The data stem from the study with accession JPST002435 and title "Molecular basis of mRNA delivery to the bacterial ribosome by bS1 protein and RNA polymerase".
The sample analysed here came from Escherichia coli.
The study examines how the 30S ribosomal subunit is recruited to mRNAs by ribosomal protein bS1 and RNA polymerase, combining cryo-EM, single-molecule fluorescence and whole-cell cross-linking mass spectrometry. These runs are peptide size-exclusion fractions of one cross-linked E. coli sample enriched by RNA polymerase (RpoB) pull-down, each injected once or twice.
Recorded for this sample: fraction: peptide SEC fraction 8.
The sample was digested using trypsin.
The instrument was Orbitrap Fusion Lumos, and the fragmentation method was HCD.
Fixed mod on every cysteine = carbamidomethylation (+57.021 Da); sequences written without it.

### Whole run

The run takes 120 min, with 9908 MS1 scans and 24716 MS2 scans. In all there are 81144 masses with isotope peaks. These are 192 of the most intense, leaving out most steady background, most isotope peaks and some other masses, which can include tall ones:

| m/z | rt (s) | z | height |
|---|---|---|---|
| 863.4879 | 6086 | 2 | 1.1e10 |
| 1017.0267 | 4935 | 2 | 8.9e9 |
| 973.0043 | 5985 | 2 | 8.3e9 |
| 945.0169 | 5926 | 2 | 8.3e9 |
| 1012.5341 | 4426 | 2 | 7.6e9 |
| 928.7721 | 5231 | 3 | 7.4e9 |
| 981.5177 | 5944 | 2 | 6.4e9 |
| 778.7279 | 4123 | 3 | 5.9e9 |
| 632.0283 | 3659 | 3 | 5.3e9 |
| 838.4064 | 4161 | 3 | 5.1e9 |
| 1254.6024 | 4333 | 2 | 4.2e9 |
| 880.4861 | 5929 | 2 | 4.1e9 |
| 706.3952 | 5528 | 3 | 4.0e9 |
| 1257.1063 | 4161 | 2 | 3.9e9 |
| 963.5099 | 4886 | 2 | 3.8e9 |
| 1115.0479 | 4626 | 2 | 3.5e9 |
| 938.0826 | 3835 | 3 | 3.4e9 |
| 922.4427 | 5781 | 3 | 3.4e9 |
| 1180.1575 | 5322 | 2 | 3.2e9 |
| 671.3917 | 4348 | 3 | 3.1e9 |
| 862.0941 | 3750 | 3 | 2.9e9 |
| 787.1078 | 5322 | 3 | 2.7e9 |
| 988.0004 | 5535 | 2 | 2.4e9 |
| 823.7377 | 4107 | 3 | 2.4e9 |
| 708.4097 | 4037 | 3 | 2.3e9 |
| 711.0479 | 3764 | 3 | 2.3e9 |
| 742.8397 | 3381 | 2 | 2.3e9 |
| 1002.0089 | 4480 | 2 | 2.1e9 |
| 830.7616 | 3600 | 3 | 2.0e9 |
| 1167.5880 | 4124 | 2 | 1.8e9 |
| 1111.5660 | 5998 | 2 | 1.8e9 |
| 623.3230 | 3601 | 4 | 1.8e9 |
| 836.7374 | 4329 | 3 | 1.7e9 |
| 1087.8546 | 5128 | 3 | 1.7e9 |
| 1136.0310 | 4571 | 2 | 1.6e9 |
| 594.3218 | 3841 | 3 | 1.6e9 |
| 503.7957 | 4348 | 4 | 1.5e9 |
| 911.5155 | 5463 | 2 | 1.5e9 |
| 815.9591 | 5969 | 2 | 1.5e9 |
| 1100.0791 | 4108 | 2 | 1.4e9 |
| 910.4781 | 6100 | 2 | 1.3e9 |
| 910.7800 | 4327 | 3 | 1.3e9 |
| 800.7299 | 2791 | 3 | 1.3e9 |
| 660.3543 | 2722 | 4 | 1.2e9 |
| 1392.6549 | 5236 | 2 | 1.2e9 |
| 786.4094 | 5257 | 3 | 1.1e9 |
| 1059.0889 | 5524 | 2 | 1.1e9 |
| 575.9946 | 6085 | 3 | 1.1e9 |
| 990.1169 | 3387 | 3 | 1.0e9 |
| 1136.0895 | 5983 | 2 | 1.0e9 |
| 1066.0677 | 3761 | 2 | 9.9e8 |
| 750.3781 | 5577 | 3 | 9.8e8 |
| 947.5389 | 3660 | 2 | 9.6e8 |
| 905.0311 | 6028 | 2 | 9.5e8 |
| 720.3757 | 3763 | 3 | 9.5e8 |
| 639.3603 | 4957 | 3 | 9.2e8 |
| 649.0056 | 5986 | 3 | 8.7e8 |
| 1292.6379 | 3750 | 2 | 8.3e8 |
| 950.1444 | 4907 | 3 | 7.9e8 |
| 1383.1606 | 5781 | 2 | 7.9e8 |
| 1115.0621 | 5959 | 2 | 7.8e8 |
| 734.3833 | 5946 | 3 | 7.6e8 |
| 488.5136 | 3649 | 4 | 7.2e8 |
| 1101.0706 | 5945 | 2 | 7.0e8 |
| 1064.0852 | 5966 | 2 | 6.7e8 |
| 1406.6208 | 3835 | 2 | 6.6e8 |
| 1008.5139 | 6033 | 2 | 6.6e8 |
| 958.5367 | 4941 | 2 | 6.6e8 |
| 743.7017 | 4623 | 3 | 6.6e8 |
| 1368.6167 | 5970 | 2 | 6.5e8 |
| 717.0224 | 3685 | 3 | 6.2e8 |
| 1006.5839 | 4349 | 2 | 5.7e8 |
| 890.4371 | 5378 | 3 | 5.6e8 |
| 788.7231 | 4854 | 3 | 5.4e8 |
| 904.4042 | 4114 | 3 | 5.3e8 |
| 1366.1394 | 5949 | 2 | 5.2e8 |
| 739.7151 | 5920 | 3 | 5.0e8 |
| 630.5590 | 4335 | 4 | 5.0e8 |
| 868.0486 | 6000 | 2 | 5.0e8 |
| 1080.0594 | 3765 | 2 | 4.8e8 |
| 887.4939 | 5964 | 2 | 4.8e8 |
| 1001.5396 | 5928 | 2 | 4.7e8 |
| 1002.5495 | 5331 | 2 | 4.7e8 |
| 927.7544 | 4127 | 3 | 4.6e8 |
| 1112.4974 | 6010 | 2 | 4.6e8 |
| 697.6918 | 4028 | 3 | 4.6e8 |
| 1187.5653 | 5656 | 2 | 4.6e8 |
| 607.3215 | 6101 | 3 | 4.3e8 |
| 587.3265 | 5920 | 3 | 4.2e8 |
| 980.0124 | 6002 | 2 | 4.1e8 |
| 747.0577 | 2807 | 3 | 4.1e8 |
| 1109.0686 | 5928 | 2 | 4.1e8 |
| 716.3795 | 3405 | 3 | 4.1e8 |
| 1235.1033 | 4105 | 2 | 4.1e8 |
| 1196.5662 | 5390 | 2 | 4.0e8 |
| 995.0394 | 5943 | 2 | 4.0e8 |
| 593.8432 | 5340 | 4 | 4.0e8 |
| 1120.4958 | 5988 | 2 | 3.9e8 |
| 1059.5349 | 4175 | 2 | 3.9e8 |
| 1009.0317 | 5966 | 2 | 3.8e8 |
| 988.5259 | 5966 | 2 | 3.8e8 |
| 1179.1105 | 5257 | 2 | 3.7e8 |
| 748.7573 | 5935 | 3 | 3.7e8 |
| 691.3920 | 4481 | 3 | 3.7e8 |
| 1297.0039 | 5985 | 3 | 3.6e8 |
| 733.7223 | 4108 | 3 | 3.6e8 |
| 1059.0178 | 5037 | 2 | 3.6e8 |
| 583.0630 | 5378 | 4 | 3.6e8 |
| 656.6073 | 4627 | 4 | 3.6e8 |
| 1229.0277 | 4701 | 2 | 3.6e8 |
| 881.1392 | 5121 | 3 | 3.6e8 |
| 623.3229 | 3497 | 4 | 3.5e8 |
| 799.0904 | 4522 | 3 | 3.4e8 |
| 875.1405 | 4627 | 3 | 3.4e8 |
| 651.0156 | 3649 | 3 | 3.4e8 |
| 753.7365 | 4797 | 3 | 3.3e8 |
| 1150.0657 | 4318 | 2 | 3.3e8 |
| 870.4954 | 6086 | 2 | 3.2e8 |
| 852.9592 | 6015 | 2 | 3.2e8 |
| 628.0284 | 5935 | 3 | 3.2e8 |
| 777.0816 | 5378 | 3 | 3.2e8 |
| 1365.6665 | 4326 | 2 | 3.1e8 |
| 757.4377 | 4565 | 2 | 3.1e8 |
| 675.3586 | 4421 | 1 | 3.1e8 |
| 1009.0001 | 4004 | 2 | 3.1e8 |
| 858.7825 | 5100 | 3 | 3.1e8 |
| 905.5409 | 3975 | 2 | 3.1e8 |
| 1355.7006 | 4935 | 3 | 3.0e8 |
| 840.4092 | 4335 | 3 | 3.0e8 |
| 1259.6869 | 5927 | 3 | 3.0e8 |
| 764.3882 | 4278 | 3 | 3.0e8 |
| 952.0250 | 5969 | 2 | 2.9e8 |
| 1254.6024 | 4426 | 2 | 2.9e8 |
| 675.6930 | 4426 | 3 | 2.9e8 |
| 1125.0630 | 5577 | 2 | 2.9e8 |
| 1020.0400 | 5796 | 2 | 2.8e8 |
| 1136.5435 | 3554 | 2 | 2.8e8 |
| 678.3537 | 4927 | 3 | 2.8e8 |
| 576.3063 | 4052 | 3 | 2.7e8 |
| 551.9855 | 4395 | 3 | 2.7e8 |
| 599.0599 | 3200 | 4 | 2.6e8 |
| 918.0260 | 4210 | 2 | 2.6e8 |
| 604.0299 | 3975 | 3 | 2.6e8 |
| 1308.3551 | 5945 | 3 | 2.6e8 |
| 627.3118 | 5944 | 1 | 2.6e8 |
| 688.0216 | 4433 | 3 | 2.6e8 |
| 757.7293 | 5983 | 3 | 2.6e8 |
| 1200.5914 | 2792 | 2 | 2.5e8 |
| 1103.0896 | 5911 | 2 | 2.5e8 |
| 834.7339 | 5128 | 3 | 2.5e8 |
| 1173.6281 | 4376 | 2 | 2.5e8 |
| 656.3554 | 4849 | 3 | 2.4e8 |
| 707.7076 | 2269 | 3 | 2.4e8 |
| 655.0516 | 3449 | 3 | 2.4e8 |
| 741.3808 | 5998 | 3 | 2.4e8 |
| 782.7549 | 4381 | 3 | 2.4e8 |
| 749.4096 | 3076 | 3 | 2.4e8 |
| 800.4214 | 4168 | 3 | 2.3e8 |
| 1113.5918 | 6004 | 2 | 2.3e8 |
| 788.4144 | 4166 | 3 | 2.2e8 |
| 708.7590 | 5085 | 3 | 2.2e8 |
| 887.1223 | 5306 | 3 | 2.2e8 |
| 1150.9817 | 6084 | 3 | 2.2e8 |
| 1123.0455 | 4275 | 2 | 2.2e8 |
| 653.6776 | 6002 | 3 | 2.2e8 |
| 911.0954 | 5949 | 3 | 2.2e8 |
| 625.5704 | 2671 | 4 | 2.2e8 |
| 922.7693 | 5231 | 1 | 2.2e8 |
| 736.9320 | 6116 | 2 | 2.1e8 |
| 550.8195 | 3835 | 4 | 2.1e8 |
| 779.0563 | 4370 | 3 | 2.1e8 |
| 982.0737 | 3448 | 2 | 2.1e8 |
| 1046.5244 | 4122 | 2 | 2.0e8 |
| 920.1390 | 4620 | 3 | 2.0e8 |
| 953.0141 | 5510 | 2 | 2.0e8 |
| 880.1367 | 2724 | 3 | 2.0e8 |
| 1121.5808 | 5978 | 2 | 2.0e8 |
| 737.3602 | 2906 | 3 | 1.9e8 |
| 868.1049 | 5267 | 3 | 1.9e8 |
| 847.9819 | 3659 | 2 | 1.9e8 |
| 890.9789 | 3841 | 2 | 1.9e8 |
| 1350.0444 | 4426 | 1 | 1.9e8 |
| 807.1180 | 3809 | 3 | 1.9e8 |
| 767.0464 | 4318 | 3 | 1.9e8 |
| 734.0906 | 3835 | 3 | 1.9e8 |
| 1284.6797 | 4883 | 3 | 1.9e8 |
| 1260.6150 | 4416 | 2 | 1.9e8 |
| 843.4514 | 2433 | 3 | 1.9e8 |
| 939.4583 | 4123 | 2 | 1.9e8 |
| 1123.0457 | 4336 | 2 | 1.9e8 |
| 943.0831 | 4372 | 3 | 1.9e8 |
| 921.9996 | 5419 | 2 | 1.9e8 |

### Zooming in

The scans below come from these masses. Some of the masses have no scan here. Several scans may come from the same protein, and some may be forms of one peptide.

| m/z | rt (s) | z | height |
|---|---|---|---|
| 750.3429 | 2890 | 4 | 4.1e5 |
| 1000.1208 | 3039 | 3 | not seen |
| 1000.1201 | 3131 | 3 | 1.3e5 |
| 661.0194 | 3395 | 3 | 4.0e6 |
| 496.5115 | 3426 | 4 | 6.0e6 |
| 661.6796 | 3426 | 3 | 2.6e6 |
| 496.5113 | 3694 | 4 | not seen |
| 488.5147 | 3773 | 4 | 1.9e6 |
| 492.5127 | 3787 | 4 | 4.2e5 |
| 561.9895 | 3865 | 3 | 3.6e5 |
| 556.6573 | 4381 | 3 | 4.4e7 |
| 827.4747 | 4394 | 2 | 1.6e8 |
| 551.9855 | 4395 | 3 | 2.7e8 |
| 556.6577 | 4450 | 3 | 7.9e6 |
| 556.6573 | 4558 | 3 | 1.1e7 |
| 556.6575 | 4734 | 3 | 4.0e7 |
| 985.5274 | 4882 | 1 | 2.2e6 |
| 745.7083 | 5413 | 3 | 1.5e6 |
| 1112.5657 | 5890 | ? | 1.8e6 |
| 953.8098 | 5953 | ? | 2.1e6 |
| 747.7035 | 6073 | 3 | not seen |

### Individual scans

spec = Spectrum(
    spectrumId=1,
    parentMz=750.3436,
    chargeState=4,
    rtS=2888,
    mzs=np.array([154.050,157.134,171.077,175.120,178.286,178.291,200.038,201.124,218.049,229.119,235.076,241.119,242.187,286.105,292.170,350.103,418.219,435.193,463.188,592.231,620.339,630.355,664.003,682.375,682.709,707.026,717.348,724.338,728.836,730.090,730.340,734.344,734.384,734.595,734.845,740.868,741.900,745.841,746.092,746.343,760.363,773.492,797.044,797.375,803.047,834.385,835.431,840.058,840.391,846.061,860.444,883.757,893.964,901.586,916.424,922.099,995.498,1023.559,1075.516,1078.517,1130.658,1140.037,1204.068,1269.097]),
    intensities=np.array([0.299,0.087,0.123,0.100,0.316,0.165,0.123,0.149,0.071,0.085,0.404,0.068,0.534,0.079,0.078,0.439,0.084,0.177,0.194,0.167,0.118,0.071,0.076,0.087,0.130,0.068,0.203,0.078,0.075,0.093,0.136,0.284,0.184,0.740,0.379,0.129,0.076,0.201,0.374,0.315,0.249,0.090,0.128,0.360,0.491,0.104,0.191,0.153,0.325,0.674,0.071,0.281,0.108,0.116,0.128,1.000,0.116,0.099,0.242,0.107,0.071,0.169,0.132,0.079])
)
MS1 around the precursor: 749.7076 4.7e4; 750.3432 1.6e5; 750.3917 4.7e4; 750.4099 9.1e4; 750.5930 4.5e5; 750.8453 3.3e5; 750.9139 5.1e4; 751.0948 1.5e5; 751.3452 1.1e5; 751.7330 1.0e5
Peak assignments:
  171.08 b2-CH4SO
  175.12 y1
  201.12 internal DL-CO
  229.12 internal DL
  235.08 b2
  286.11 b3-CH4SO
  350.10 b3
  418.22 y7++
  435.19 a4
  463.19 b4
  592.23 b5
  620.34 y5
  664.00 y16+++
  717.35 y17+++
  734.34 parent-CH4SO++++
  734.38 y6
  734.60 parent-CH4SO++++ isotope
  734.85 parent-CH4SO++++ 2nd isotope
  745.84 parent-H2O++++
  746.09 parent-NH3++++
  746.34 parent-NH3++++ isotope
  760.36 y18+++
  803.05 y19+++
  835.43 y7
  846.06 y20+++
  883.76 y21+++
  922.10 y22+++
  995.50 y16++
  1075.52 y17++
  1078.52 y9
  1140.04 y18++
  1204.07 y19++
Proposed peptides:
  SM(+15.99)DLEQECE(+14.02)QLREELNETNSETKR | 0.25
  SM(+15.99)DLEQECEQLRE(+14.02)ELNETNSETKR | 0.25
  SM(+15.99)DLEQECEQLREE(+14.02)LNETNSETKR | 0.25
  SM(+15.99)DLEQECEQLR(+14.02)EELNETNSETKR | 0.10
Same sequence; the site is what is uncertain.
From: DNA-directed RNA polymerase subunit beta' (rpoC, P0A8T8)

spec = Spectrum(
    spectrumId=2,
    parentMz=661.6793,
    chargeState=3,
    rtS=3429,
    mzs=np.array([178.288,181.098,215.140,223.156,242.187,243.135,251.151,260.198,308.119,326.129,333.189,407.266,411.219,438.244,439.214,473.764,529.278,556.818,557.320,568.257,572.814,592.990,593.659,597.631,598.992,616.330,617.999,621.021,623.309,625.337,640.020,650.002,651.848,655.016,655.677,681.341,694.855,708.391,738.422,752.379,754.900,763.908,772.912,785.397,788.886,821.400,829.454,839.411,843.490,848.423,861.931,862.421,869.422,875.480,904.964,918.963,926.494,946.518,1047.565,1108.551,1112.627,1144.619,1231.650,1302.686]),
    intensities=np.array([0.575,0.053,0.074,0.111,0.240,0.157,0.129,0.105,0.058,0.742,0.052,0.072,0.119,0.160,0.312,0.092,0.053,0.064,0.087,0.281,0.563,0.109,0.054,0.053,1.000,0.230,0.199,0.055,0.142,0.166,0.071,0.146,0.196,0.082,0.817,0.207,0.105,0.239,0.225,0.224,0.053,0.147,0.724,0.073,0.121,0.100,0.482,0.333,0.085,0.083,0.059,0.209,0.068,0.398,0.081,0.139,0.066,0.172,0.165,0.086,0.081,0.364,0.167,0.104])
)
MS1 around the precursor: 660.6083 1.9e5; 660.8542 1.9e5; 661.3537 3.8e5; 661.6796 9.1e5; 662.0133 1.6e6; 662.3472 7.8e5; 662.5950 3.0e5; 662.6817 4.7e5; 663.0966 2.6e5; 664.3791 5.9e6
Peak assignments:
  215.14 internal IE-CO
  223.16 internal HI-CO
  242.19 y2-H2O
  243.14 internal IE
  251.15 internal HI
  260.20 y2
  308.12 b3-H2O
  326.13 b3
  407.27 y3
  411.22 a4
  438.24 y6++
  439.21 b4
  473.76 y7++
  568.26 b5
  572.81 y9++
  598.99 y15+++
  616.33 y10++
  618.00 y16+++
  623.31 b12++
  625.34 y4
  651.85 y11++
  655.68 parent-H2O+++
  681.34 b6
  708.39 y12++
  738.42 y5
  752.38 b7
  763.91 y13-H2O++
  772.91 y13++
  788.89 b14++
  821.40 b8-H2O
  829.45 y14++
  839.41 b8
  862.42 b15++
  875.48 y6
  918.96 b16++
  926.49 y16++
  946.52 y7
  1047.57 y8
  1108.55 b11
  1144.62 y9
  1231.65 y10
  1302.69 y11
Proposed peptides:
  MGHIELASPTAHIW(+31.99)FLK | 0.90
From: DNA-directed RNA polymerase subunit beta' (rpoC, P0A8T8)

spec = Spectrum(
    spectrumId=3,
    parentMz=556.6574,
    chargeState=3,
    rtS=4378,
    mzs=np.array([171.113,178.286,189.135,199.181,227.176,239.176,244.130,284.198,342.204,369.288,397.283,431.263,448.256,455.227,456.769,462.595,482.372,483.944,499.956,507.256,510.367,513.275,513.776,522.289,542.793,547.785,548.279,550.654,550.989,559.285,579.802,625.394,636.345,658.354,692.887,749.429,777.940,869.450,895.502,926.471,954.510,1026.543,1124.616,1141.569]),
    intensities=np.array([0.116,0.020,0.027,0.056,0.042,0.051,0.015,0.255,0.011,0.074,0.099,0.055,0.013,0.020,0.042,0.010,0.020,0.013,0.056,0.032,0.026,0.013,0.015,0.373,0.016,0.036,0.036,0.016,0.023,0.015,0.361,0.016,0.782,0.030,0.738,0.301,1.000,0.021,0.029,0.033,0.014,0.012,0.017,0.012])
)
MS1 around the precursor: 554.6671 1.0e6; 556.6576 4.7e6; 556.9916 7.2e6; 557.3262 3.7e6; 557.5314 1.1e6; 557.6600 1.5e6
Peak assignments:
  171.11 b2
  199.18 internal LL-CO
  227.18 internal LL
  284.20 b3
  342.20 internal LLD
  369.29 a4
  397.28 b4
  431.26 y3
  448.26 y7-NH3++
  456.77 y7++
  482.37 a5
  499.96 y12+++
  510.37 b5
  513.78 y8-NH3++
  522.29 y8++
  550.65 parent-H2O+++
  550.99 parent-H2O+++ isotope
  579.80 y9++
  625.39 b6
  636.35 y10++
  692.89 y11++
  749.43 y12++
  777.94 y13++
  895.50 y7-NH3
  1026.54 y8-NH3
  1141.57 y9-NH3
Proposed peptides:
  IGLLLDMPLRDIE(+14.02)R | 0.60
  IGLLLDMPLRDIER(+14.02) | 0.25
Same sequence; the site is what is uncertain.
From: DNA-directed RNA polymerase subunit beta' (rpoC, P0A8T8)

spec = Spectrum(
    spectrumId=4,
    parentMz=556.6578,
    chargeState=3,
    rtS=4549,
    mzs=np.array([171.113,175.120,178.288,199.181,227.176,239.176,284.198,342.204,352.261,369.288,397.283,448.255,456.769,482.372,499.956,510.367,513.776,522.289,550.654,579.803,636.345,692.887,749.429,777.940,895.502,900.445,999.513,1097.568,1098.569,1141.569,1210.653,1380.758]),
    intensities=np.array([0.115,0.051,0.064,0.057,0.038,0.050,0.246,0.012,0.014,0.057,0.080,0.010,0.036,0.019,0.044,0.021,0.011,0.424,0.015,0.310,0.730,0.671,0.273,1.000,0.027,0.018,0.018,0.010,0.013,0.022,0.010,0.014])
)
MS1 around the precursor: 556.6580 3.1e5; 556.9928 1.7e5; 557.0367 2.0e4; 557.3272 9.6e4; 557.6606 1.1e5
Peak assignments: no ion series assigned
Proposed peptides: no reliable match

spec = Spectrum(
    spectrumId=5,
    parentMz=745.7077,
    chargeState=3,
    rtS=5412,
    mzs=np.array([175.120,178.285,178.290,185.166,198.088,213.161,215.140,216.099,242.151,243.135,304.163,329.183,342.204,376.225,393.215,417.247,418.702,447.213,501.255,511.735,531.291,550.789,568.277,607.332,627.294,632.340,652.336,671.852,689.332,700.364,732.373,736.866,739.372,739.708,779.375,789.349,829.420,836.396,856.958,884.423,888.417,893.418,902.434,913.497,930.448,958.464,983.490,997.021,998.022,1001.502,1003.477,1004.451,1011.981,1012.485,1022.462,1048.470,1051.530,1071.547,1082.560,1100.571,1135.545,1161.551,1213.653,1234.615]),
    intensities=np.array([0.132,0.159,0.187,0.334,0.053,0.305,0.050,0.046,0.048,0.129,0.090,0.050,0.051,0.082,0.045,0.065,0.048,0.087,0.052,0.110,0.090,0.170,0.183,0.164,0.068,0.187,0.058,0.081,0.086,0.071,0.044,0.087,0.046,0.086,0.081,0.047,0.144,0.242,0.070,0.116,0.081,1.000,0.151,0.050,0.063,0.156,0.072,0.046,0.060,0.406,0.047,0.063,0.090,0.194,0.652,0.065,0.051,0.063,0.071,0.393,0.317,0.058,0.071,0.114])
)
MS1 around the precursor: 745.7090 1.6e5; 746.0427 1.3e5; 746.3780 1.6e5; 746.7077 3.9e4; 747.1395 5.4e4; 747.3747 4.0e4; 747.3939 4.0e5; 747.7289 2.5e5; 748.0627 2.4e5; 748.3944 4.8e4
Peak assignments:
  175.12 y1
  185.17 a2
  198.09 internal TN-H2O
  213.16 b2
  215.14 internal IE-CO
  216.10 internal TN
  243.14 internal IE
  304.16 y2
  329.18 internal TNL
  342.20 internal VIE
  376.23 b3
  417.25 y3
  418.70 y7++
  447.21 y8++
  511.74 y9++
  531.29 y4
  568.28 y10++
  632.34 y5
  652.34 b5
  739.37 b6
  739.71 parent-H2O+++
  779.38 y6
  829.42 y8-CH4SO
  836.40 y7
  884.42 b7-H2O
  893.42 y8
  902.43 b7
  930.45 y16++
  958.46 y9-CH4SO
  983.49 b8-H2O
  1001.50 b8
  1003.48 y17-NH3++
  1004.45 y9-H2O
  1011.98 y17++
  1012.49 y17++ isotope
  1022.46 y9
  1071.55 y10-CH4SO
  1082.56 b9-H2O
  1100.57 b9
  1135.55 y10
  1213.65 b10
  1234.62 y11
Proposed peptides:
  VLYFESYVVIEGGM(+15.99)TNLER | 0.99
From: DNA-directed RNA polymerase subunit beta' (rpoC, P0A8T8)

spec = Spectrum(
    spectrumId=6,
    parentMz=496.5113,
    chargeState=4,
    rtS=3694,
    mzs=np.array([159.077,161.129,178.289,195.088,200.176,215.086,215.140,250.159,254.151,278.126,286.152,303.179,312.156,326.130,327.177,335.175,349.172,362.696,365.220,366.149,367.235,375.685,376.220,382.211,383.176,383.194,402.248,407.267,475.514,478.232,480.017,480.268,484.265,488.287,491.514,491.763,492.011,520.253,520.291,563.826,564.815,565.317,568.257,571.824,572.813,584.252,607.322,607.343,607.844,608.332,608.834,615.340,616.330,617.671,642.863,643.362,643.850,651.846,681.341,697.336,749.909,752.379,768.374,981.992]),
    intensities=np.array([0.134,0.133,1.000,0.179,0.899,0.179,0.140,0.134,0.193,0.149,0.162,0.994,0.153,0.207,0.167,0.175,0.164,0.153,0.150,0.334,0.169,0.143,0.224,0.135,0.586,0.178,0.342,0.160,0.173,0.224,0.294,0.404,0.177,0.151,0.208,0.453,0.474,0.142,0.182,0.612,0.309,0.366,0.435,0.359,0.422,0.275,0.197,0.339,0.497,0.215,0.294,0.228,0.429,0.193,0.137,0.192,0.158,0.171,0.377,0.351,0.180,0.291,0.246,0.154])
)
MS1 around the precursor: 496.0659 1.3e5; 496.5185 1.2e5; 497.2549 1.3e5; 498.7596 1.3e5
Peak assignments:
  326.13 b3
  382.21 y9+++
  407.27 y3
  492.01 parent-H2O++++
  568.26 b5
  572.81 y9++
  607.32 y10-H2O++
  616.33 y10++
  651.85 y11++
  681.34 b6
  752.38 b7
Proposed peptides:
  MGHIELASPTAHIW(+31.99)FLK | 0.35
From: DNA-directed RNA polymerase subunit beta' (rpoC, P0A8T8), if the peptide is right

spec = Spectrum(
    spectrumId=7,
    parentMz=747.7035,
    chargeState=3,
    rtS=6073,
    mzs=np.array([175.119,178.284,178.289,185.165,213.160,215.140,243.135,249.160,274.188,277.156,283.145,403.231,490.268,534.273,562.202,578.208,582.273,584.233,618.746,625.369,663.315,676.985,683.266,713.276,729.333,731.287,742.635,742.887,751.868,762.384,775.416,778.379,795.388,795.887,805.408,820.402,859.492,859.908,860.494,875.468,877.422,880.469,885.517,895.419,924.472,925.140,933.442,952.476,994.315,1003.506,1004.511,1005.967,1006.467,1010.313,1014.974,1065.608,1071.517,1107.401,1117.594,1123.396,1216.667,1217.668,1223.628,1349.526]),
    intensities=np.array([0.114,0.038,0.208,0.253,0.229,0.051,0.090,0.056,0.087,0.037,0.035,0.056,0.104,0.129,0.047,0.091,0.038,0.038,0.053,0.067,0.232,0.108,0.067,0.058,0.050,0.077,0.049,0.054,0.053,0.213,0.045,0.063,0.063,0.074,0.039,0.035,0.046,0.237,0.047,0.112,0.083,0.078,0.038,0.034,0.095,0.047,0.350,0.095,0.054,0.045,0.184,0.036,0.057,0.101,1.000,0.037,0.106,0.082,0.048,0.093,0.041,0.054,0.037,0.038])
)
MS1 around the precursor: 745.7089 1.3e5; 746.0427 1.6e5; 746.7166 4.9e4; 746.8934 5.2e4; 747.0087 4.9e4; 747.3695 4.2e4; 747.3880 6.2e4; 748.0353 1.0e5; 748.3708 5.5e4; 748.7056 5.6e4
Peak assignments: no ion series assigned
Proposed peptides: not identified

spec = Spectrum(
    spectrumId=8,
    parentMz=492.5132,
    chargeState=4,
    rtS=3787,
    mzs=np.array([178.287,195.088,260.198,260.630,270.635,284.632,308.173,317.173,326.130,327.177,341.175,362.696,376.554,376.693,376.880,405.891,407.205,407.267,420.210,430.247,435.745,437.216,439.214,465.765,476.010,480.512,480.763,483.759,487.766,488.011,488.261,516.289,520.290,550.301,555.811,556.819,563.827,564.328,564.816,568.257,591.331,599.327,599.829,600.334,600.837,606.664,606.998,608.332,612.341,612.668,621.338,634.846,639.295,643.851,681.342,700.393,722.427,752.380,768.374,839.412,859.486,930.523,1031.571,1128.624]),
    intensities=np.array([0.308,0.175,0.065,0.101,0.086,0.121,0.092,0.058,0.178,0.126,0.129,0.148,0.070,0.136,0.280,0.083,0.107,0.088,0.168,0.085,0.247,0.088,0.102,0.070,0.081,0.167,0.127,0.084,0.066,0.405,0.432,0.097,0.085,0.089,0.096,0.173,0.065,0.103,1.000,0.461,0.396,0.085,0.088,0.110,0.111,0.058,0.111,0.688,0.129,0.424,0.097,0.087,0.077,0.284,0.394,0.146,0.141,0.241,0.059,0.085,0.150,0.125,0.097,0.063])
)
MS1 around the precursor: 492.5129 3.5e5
Against scan 2, the neutral mass is about 15.99 Da lighter. Shared peaks include that scan's b3, b4, b5, b6, b7, b8, y2 and y3. Moved by the same mass, divided by the ion's charge: scan 2's y5 to 722.43, y6 to 859.49, y6++ to 430.25, y7 to 930.52, y7++ to 465.77.
Peak assignments:
  195.09 internal GH
  260.20 y2
  284.63 b5++
  308.17 internal GHI
  326.13 b3
  341.18 b6++
  376.69 b7++
  376.88 y9+++
  405.89 y10+++
  407.21 internal PTAH
  407.27 y3
  420.21 b8++
  430.25 y6++
  437.22 internal GHIE
  439.21 b4
  465.77 y7++
  488.01 parent-H2O++++
  488.26 parent-NH3++++
  516.29 y8++
  520.29 internal PTAHI
  555.81 y9-H2O++
  564.82 y9++
  568.26 b5
  591.33 y4-H2O
  599.33 y10-H2O++
  599.83 y10-H2O++ isotope
  600.33 y10-H2O++ 2nd isotope
  600.84 y10-H2O++ 3rd isotope
  608.33 y10++
  612.67 y16+++
  634.85 y11-H2O++
  643.85 y11++
  681.34 b6
  700.39 y12++
  722.43 y5
  752.38 b7
  839.41 b8
  859.49 y6
  930.52 y7
  1031.57 y8
  1128.62 y9
Proposed peptides:
  MGHIELASPTAHIW(+15.99)FLK | 0.75
From: DNA-directed RNA polymerase subunit beta' (rpoC, P0A8T8), if the peptide is right

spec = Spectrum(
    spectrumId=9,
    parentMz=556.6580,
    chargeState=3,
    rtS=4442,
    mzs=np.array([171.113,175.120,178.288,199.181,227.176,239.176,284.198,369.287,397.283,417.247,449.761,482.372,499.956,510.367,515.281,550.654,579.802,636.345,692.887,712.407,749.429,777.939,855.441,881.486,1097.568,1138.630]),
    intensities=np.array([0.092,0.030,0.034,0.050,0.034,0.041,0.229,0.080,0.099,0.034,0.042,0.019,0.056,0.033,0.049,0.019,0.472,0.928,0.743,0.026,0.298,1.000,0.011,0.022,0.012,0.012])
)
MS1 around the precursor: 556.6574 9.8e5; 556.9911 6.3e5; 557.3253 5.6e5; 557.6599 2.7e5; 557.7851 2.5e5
Peak assignments: no ion series assigned
Proposed peptides: not identified

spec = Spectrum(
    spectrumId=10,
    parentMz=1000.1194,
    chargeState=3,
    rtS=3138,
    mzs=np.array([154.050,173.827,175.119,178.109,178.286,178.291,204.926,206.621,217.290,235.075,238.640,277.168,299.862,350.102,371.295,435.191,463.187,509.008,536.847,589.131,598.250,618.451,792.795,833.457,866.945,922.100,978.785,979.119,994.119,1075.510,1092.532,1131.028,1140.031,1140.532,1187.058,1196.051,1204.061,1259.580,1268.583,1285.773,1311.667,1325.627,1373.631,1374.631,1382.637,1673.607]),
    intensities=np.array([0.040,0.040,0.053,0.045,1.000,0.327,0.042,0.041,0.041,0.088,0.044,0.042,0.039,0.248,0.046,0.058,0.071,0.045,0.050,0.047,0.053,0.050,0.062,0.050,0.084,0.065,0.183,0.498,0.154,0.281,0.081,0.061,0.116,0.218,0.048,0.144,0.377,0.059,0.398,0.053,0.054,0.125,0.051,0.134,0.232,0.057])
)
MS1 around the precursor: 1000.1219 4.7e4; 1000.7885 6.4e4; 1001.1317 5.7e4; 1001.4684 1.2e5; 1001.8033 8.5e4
Peak assignments:
  175.12 y1
  235.08 b2
  350.10 b3
  435.19 a4
  463.19 b4
  866.95 y14++
  922.10 y22+++
  978.79 parent-CH4SO+++
  979.12 parent-CH4SO+++ isotope
  994.12 parent-H2O+++
  1075.51 y17++
  1092.53 y9
  1131.03 y18-H2O++
  1140.03 y18++
  1140.53 y18++ isotope
  1204.06 y19++
  1259.58 y20-H2O++
  1268.58 y20++
  1373.63 y22-H2O++
  1382.64 y22++
Proposed peptides:
  SM(+15.99)DLEQECEQLREELNE(+14.02)TNSETKR | 0.15
  SM(+15.99)DLEQECEQLREELNETNSE(+14.02)TKR | 0.15
Same sequence; the site is what is uncertain.
From: DNA-directed RNA polymerase subunit beta' (rpoC, P0A8T8), if the peptide is right

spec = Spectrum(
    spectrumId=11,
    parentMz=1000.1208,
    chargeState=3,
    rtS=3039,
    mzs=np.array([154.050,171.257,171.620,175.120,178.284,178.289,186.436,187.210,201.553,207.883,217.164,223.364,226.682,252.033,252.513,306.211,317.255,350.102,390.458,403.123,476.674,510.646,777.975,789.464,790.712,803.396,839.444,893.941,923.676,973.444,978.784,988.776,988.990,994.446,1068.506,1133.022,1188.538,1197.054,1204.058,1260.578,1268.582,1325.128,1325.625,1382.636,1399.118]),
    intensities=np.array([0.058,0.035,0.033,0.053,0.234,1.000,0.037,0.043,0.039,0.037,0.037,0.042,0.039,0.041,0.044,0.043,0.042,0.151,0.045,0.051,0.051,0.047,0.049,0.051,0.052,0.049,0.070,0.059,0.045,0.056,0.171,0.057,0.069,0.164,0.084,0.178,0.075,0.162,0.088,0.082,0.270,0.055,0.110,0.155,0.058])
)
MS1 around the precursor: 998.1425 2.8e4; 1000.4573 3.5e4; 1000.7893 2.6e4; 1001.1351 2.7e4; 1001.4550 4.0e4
Peak assignments:
  175.12 y1
  350.10 b3
  803.40 y13++
  978.78 parent-CH4SO+++
  994.45 parent-NH3+++
  1068.51 y17++
  1133.02 y18++
  1188.54 y19-NH3++
  1197.05 y19++
  1268.58 y20++
  1325.13 y21++
  1325.63 y21++ isotope
  1382.64 y22++
Proposed peptides:
  SM(+15.99)DLE(+14.02)QECEQLREELNETNSETKR | 0.40
From: DNA-directed RNA polymerase subunit beta' (rpoC, P0A8T8), if the peptide is right

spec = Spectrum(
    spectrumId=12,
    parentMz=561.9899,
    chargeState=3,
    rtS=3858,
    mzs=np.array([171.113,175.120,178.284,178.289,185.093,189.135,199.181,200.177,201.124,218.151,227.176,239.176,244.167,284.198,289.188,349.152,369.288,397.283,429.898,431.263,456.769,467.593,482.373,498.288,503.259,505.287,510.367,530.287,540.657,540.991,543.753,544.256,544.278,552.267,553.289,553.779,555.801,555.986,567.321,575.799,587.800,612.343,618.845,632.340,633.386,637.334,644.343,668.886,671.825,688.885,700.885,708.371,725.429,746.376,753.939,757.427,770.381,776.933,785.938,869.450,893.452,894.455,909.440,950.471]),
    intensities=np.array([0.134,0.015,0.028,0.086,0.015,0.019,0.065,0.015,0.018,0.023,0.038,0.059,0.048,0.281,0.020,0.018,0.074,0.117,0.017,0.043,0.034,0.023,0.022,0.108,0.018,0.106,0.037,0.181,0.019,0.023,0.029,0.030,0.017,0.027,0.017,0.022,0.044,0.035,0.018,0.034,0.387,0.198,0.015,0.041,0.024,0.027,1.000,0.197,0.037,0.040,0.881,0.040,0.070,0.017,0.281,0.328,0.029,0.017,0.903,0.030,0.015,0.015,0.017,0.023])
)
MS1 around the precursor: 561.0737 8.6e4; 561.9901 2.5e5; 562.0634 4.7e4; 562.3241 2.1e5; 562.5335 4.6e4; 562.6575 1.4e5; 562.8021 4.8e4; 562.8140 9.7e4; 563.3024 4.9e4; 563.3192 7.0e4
Peak assignments:
  171.11 b2
  175.12 y1
  199.18 internal LL-CO
  227.18 internal LL
  284.20 b3
  369.29 a4
  397.28 b4
  431.26 y3
  456.77 y7++
  467.59 y11+++
  482.37 a5
  498.29 y8-CH4SO++
  505.29 y12+++
  510.37 b5
  530.29 y8++
  540.66 parent-CH4SO+++
  540.99 parent-CH4SO+++ isotope
  555.80 y9-CH4SO++
  555.99 parent-H2O+++
  587.80 y9++
  612.34 y10-CH4SO++
  618.85 b11-NH3++
  644.34 y10++
  668.89 y11-CH4SO++
  700.89 y11++
  725.43 y12-CH4SO++
  753.94 y13-CH4SO++
  757.43 y12++
  776.93 y13-H2O++
  785.94 y13++
Proposed peptides:
  IGLLLDM(+15.99)PLRDIE(+14.02)R | 0.80
From: DNA-directed RNA polymerase subunit beta' (rpoC, P0A8T8), if the peptide is right

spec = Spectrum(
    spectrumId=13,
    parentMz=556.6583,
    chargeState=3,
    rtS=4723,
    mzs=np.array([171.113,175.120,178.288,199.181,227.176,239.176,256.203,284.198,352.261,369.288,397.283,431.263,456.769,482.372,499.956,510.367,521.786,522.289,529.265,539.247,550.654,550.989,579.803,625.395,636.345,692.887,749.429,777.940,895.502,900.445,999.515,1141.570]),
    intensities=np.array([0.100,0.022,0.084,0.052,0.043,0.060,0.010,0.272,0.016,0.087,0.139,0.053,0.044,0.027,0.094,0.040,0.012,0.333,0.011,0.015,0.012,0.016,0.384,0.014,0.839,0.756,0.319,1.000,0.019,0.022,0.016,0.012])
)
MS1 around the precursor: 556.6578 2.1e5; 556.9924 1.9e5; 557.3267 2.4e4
Peak assignments:
  171.11 b2
  175.12 y1
  199.18 internal LL-CO
  227.18 internal LL
  256.20 a3
  284.20 b3
  369.29 a4
  397.28 b4
  431.26 y3
  456.77 y7++
  482.37 a5
  499.96 y12+++
  510.37 b5
  522.29 y8++
  529.27 y4-NH3
  550.65 parent-H2O+++
  550.99 parent-H2O+++ isotope
  579.80 y9++
  625.40 b6
  636.35 y10++
  692.89 y11++
  749.43 y12++
  777.94 y13++
  895.50 y7-NH3
  1141.57 y9-NH3
Proposed peptides:
  IGLLLDMPLRDIE(+14.02)R | 0.85
From: DNA-directed RNA polymerase subunit beta' (rpoC, P0A8T8)

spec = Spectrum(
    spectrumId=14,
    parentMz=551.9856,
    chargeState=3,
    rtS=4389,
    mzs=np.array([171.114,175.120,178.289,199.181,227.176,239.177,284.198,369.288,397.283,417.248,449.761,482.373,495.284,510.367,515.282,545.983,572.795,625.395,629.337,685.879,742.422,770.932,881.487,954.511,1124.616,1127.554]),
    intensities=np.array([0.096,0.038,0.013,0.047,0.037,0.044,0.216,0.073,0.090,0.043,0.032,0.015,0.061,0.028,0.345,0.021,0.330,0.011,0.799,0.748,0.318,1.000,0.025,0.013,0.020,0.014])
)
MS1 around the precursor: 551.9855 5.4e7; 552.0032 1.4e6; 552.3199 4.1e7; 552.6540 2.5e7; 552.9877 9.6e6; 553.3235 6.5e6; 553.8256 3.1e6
Compared with scan 13, the neutral mass is about 14.02 Da lighter. Recurring here: that scan's b2, b3, b4, b5, b6 and y1. Shifted by that mass, divided by the ion's charge: that scan's y3 to 417.25, y7++ to 449.76, y8++ to 515.28, y9++ to 572.80, y10++ to 629.34.
Peak assignments:
  171.11 b2
  175.12 y1
  199.18 internal LL-CO
  227.18 internal LL
  284.20 b3
  369.29 a4
  397.28 b4
  417.25 y3
  449.76 y7++
  482.37 a5
  495.28 y12+++
  510.37 b5
  515.28 y8++
  545.98 parent-H2O+++
  572.80 y9++
  625.40 b6
  629.34 y10++
  685.88 y11++
  742.42 y12++
  770.93 y13++
  881.49 y7-NH3
  1127.55 y9-NH3
Proposed peptides:
  IGLLLDMPLRDIER | 0.99
From: DNA-directed RNA polymerase subunit beta' (rpoC, P0A8T8)

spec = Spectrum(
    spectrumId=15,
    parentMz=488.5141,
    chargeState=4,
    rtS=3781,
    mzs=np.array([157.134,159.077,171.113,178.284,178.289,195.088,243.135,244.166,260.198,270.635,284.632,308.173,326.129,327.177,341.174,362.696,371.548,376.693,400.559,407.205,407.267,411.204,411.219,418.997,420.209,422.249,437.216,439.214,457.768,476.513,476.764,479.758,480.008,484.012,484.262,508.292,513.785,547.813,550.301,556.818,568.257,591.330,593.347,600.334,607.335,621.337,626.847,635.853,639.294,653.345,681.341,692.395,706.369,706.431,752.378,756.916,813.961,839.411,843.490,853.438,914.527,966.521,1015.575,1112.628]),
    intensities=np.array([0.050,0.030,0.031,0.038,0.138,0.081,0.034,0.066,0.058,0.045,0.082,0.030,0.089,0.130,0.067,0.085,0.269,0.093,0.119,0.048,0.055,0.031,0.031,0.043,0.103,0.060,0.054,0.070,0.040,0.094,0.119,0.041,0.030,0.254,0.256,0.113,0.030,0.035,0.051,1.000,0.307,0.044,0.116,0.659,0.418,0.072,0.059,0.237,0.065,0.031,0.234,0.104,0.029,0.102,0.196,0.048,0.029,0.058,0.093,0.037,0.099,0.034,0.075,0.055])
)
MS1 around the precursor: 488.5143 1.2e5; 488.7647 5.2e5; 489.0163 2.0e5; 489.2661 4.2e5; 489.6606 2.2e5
Relative to scan 2, this peptide measures about 31.99 Da lighter. The peaks in common include that scan's b3, b4, b5, b6, b7, b8, y2 and y3. Shifted by that mass, divided by the ion's charge: scan 2's y4 to 593.35, y5 to 706.43, y6 to 843.49, y6++ to 422.25, y7 to 914.53.
Peak assignments:
  159.08 internal AS
  195.09 internal GH
  243.14 internal IE
  260.20 y2
  284.63 b5++
  308.17 internal GHI
  326.13 b3
  341.17 b6++
  371.55 y9+++
  376.69 b7++
  400.56 y10+++
  407.21 internal PTAH
  407.27 y3
  411.20 b8-H2O++
  411.22 a4
  420.21 b8++
  422.25 y6++
  437.22 internal GHIE
  439.21 b4
  457.77 y7++
  484.01 parent-H2O++++
  484.26 parent-NH3++++
  508.29 y8++
  547.81 y9-H2O++
  556.82 y9++
  568.26 b5
  591.33 y10-H2O++
  593.35 y4
  600.33 y10++
  607.34 y16+++
  626.85 y11-H2O++
  635.85 y11++
  653.35 a6
  681.34 b6
  692.40 y12++
  706.37 internal PTAHIW
  706.43 y5
  752.38 b7
  756.92 y13++
  839.41 b8
  843.49 y6
  914.53 y7
  1015.58 y8
  1112.63 y9
Proposed peptides:
  MGHIELASPTAHIWFLK | 0.99
From: DNA-directed RNA polymerase subunit beta' (rpoC, P0A8T8)

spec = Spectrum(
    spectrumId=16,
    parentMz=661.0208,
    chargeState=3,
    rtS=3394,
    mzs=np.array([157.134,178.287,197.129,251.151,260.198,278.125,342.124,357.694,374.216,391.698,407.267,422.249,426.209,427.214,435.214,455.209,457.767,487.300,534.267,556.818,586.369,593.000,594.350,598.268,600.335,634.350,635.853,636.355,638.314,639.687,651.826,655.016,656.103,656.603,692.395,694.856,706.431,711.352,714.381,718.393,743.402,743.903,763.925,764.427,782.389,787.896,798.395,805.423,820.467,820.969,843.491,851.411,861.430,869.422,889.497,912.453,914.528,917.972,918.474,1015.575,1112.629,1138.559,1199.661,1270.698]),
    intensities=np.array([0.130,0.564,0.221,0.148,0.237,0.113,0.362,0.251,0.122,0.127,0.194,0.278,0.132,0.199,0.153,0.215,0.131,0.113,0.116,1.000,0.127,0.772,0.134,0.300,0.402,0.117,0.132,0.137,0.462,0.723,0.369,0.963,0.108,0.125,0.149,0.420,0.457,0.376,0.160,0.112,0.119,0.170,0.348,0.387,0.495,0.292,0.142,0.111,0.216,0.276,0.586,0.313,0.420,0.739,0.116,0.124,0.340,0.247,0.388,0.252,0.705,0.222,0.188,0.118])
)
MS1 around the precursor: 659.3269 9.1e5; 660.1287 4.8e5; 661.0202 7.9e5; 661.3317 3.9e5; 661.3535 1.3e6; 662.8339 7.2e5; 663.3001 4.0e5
Compared with scan 15, this peptide measures about 30.01 Da heavier. Recurring here: scan 15's y7, y7++, y8, y9, y9++, y10++, y11++ and y12++. Moved by the same mass, divided by the ion's charge: scan 15's b5 to 598.27, b6 to 711.35, b7 to 782.39, b7++ to 391.70, b8 to 869.42.
Peak assignments:
  251.15 internal HI
  260.20 y2
  278.13 b3-CH4SO
  342.12 b3
  391.70 b7++
  407.27 y3
  422.25 y6++
  426.21 b8-H2O++
  427.21 a4
  435.21 b8++
  455.21 b4
  457.77 y7++
  534.27 b10++
  556.82 y9++
  593.00 y15+++
  598.27 b5
  600.34 y10++
  635.85 y11++
  636.36 y11++ isotope
  638.31 b12++
  639.69 parent-CH4SO+++
  655.02 parent-H2O+++
  692.40 y12++
  694.86 b13++
  706.43 y5
  711.35 b6
  718.39 b7-CH4SO
  763.93 y13++
  764.43 y13++ isotope
  782.39 b7
  787.90 b14++
  805.42 b8-CH4SO
  820.47 y14++
  820.97 y14++ isotope
  843.49 y6
  851.41 b8-H2O
  861.43 b15++
  869.42 b8
  914.53 y7
  917.97 b16++
  918.47 b16++ isotope
  1015.58 y8
  1112.63 y9
  1138.56 b11
  1199.66 y10
  1270.70 y11
Proposed peptides:
  M(+15.99)GHIE(+14.02)LASPTAHIWFLK | 0.85
From: DNA-directed RNA polymerase subunit beta' (rpoC, P0A8T8)

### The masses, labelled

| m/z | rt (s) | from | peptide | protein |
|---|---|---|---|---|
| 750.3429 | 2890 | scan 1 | SM(+15.99)DLEQECE(+14.02)QLREELNETNSETKR (site uncertain) | rpoC |
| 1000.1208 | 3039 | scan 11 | SM(+15.99)DLE(+14.02)QECEQLREELNETNSETKR (only a guess) | rpoC, if the peptide is right |
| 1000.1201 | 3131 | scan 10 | SM(+15.99)DLEQECEQLREELNE(+14.02)TNSETKR (only a guess) | rpoC, if the peptide is right |
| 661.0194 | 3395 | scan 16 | M(+15.99)GHIE(+14.02)LASPTAHIWFLK | rpoC |
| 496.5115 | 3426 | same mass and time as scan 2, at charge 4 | MGHIELASPTAHIW(+31.99)FLK | rpoC |
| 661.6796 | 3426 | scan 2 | MGHIELASPTAHIW(+31.99)FLK | rpoC |
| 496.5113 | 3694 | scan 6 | MGHIELASPTAHIW(+31.99)FLK (only a guess) | rpoC, if the peptide is right |
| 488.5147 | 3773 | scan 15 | MGHIELASPTAHIWFLK | rpoC |
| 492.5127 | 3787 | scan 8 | MGHIELASPTAHIW(+15.99)FLK (uncertain) | rpoC, if the peptide is right |
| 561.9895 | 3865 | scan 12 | IGLLLDM(+15.99)PLRDIE(+14.02)R (uncertain) | rpoC, if the peptide is right |
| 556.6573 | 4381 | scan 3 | IGLLLDMPLRDIE(+14.02)R (site uncertain) | rpoC |
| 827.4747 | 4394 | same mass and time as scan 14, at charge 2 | IGLLLDMPLRDIER | rpoC |
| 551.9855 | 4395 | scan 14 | IGLLLDMPLRDIER | rpoC |
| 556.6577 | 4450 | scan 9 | no label | - |
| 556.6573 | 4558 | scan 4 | no label | - |
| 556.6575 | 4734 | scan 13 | IGLLLDMPLRDIE(+14.02)R | rpoC |
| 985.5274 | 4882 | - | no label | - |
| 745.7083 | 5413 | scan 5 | VLYFESYVVIEGGM(+15.99)TNLER | rpoC |
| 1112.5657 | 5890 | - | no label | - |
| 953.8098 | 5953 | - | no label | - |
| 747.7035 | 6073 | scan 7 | no label | - |

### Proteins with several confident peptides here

- Scans 1, 2, 3, 5, 13, 14, 15 and 16: 4 peptides of DNA-directed RNA polymerase subunit beta' (rpoC, P0A8T8). These scans cover residues 102-118, 124-156 and 191-214 of its 1407 residues. Scans 6, 8, 10, 11 and 12 may belong here too.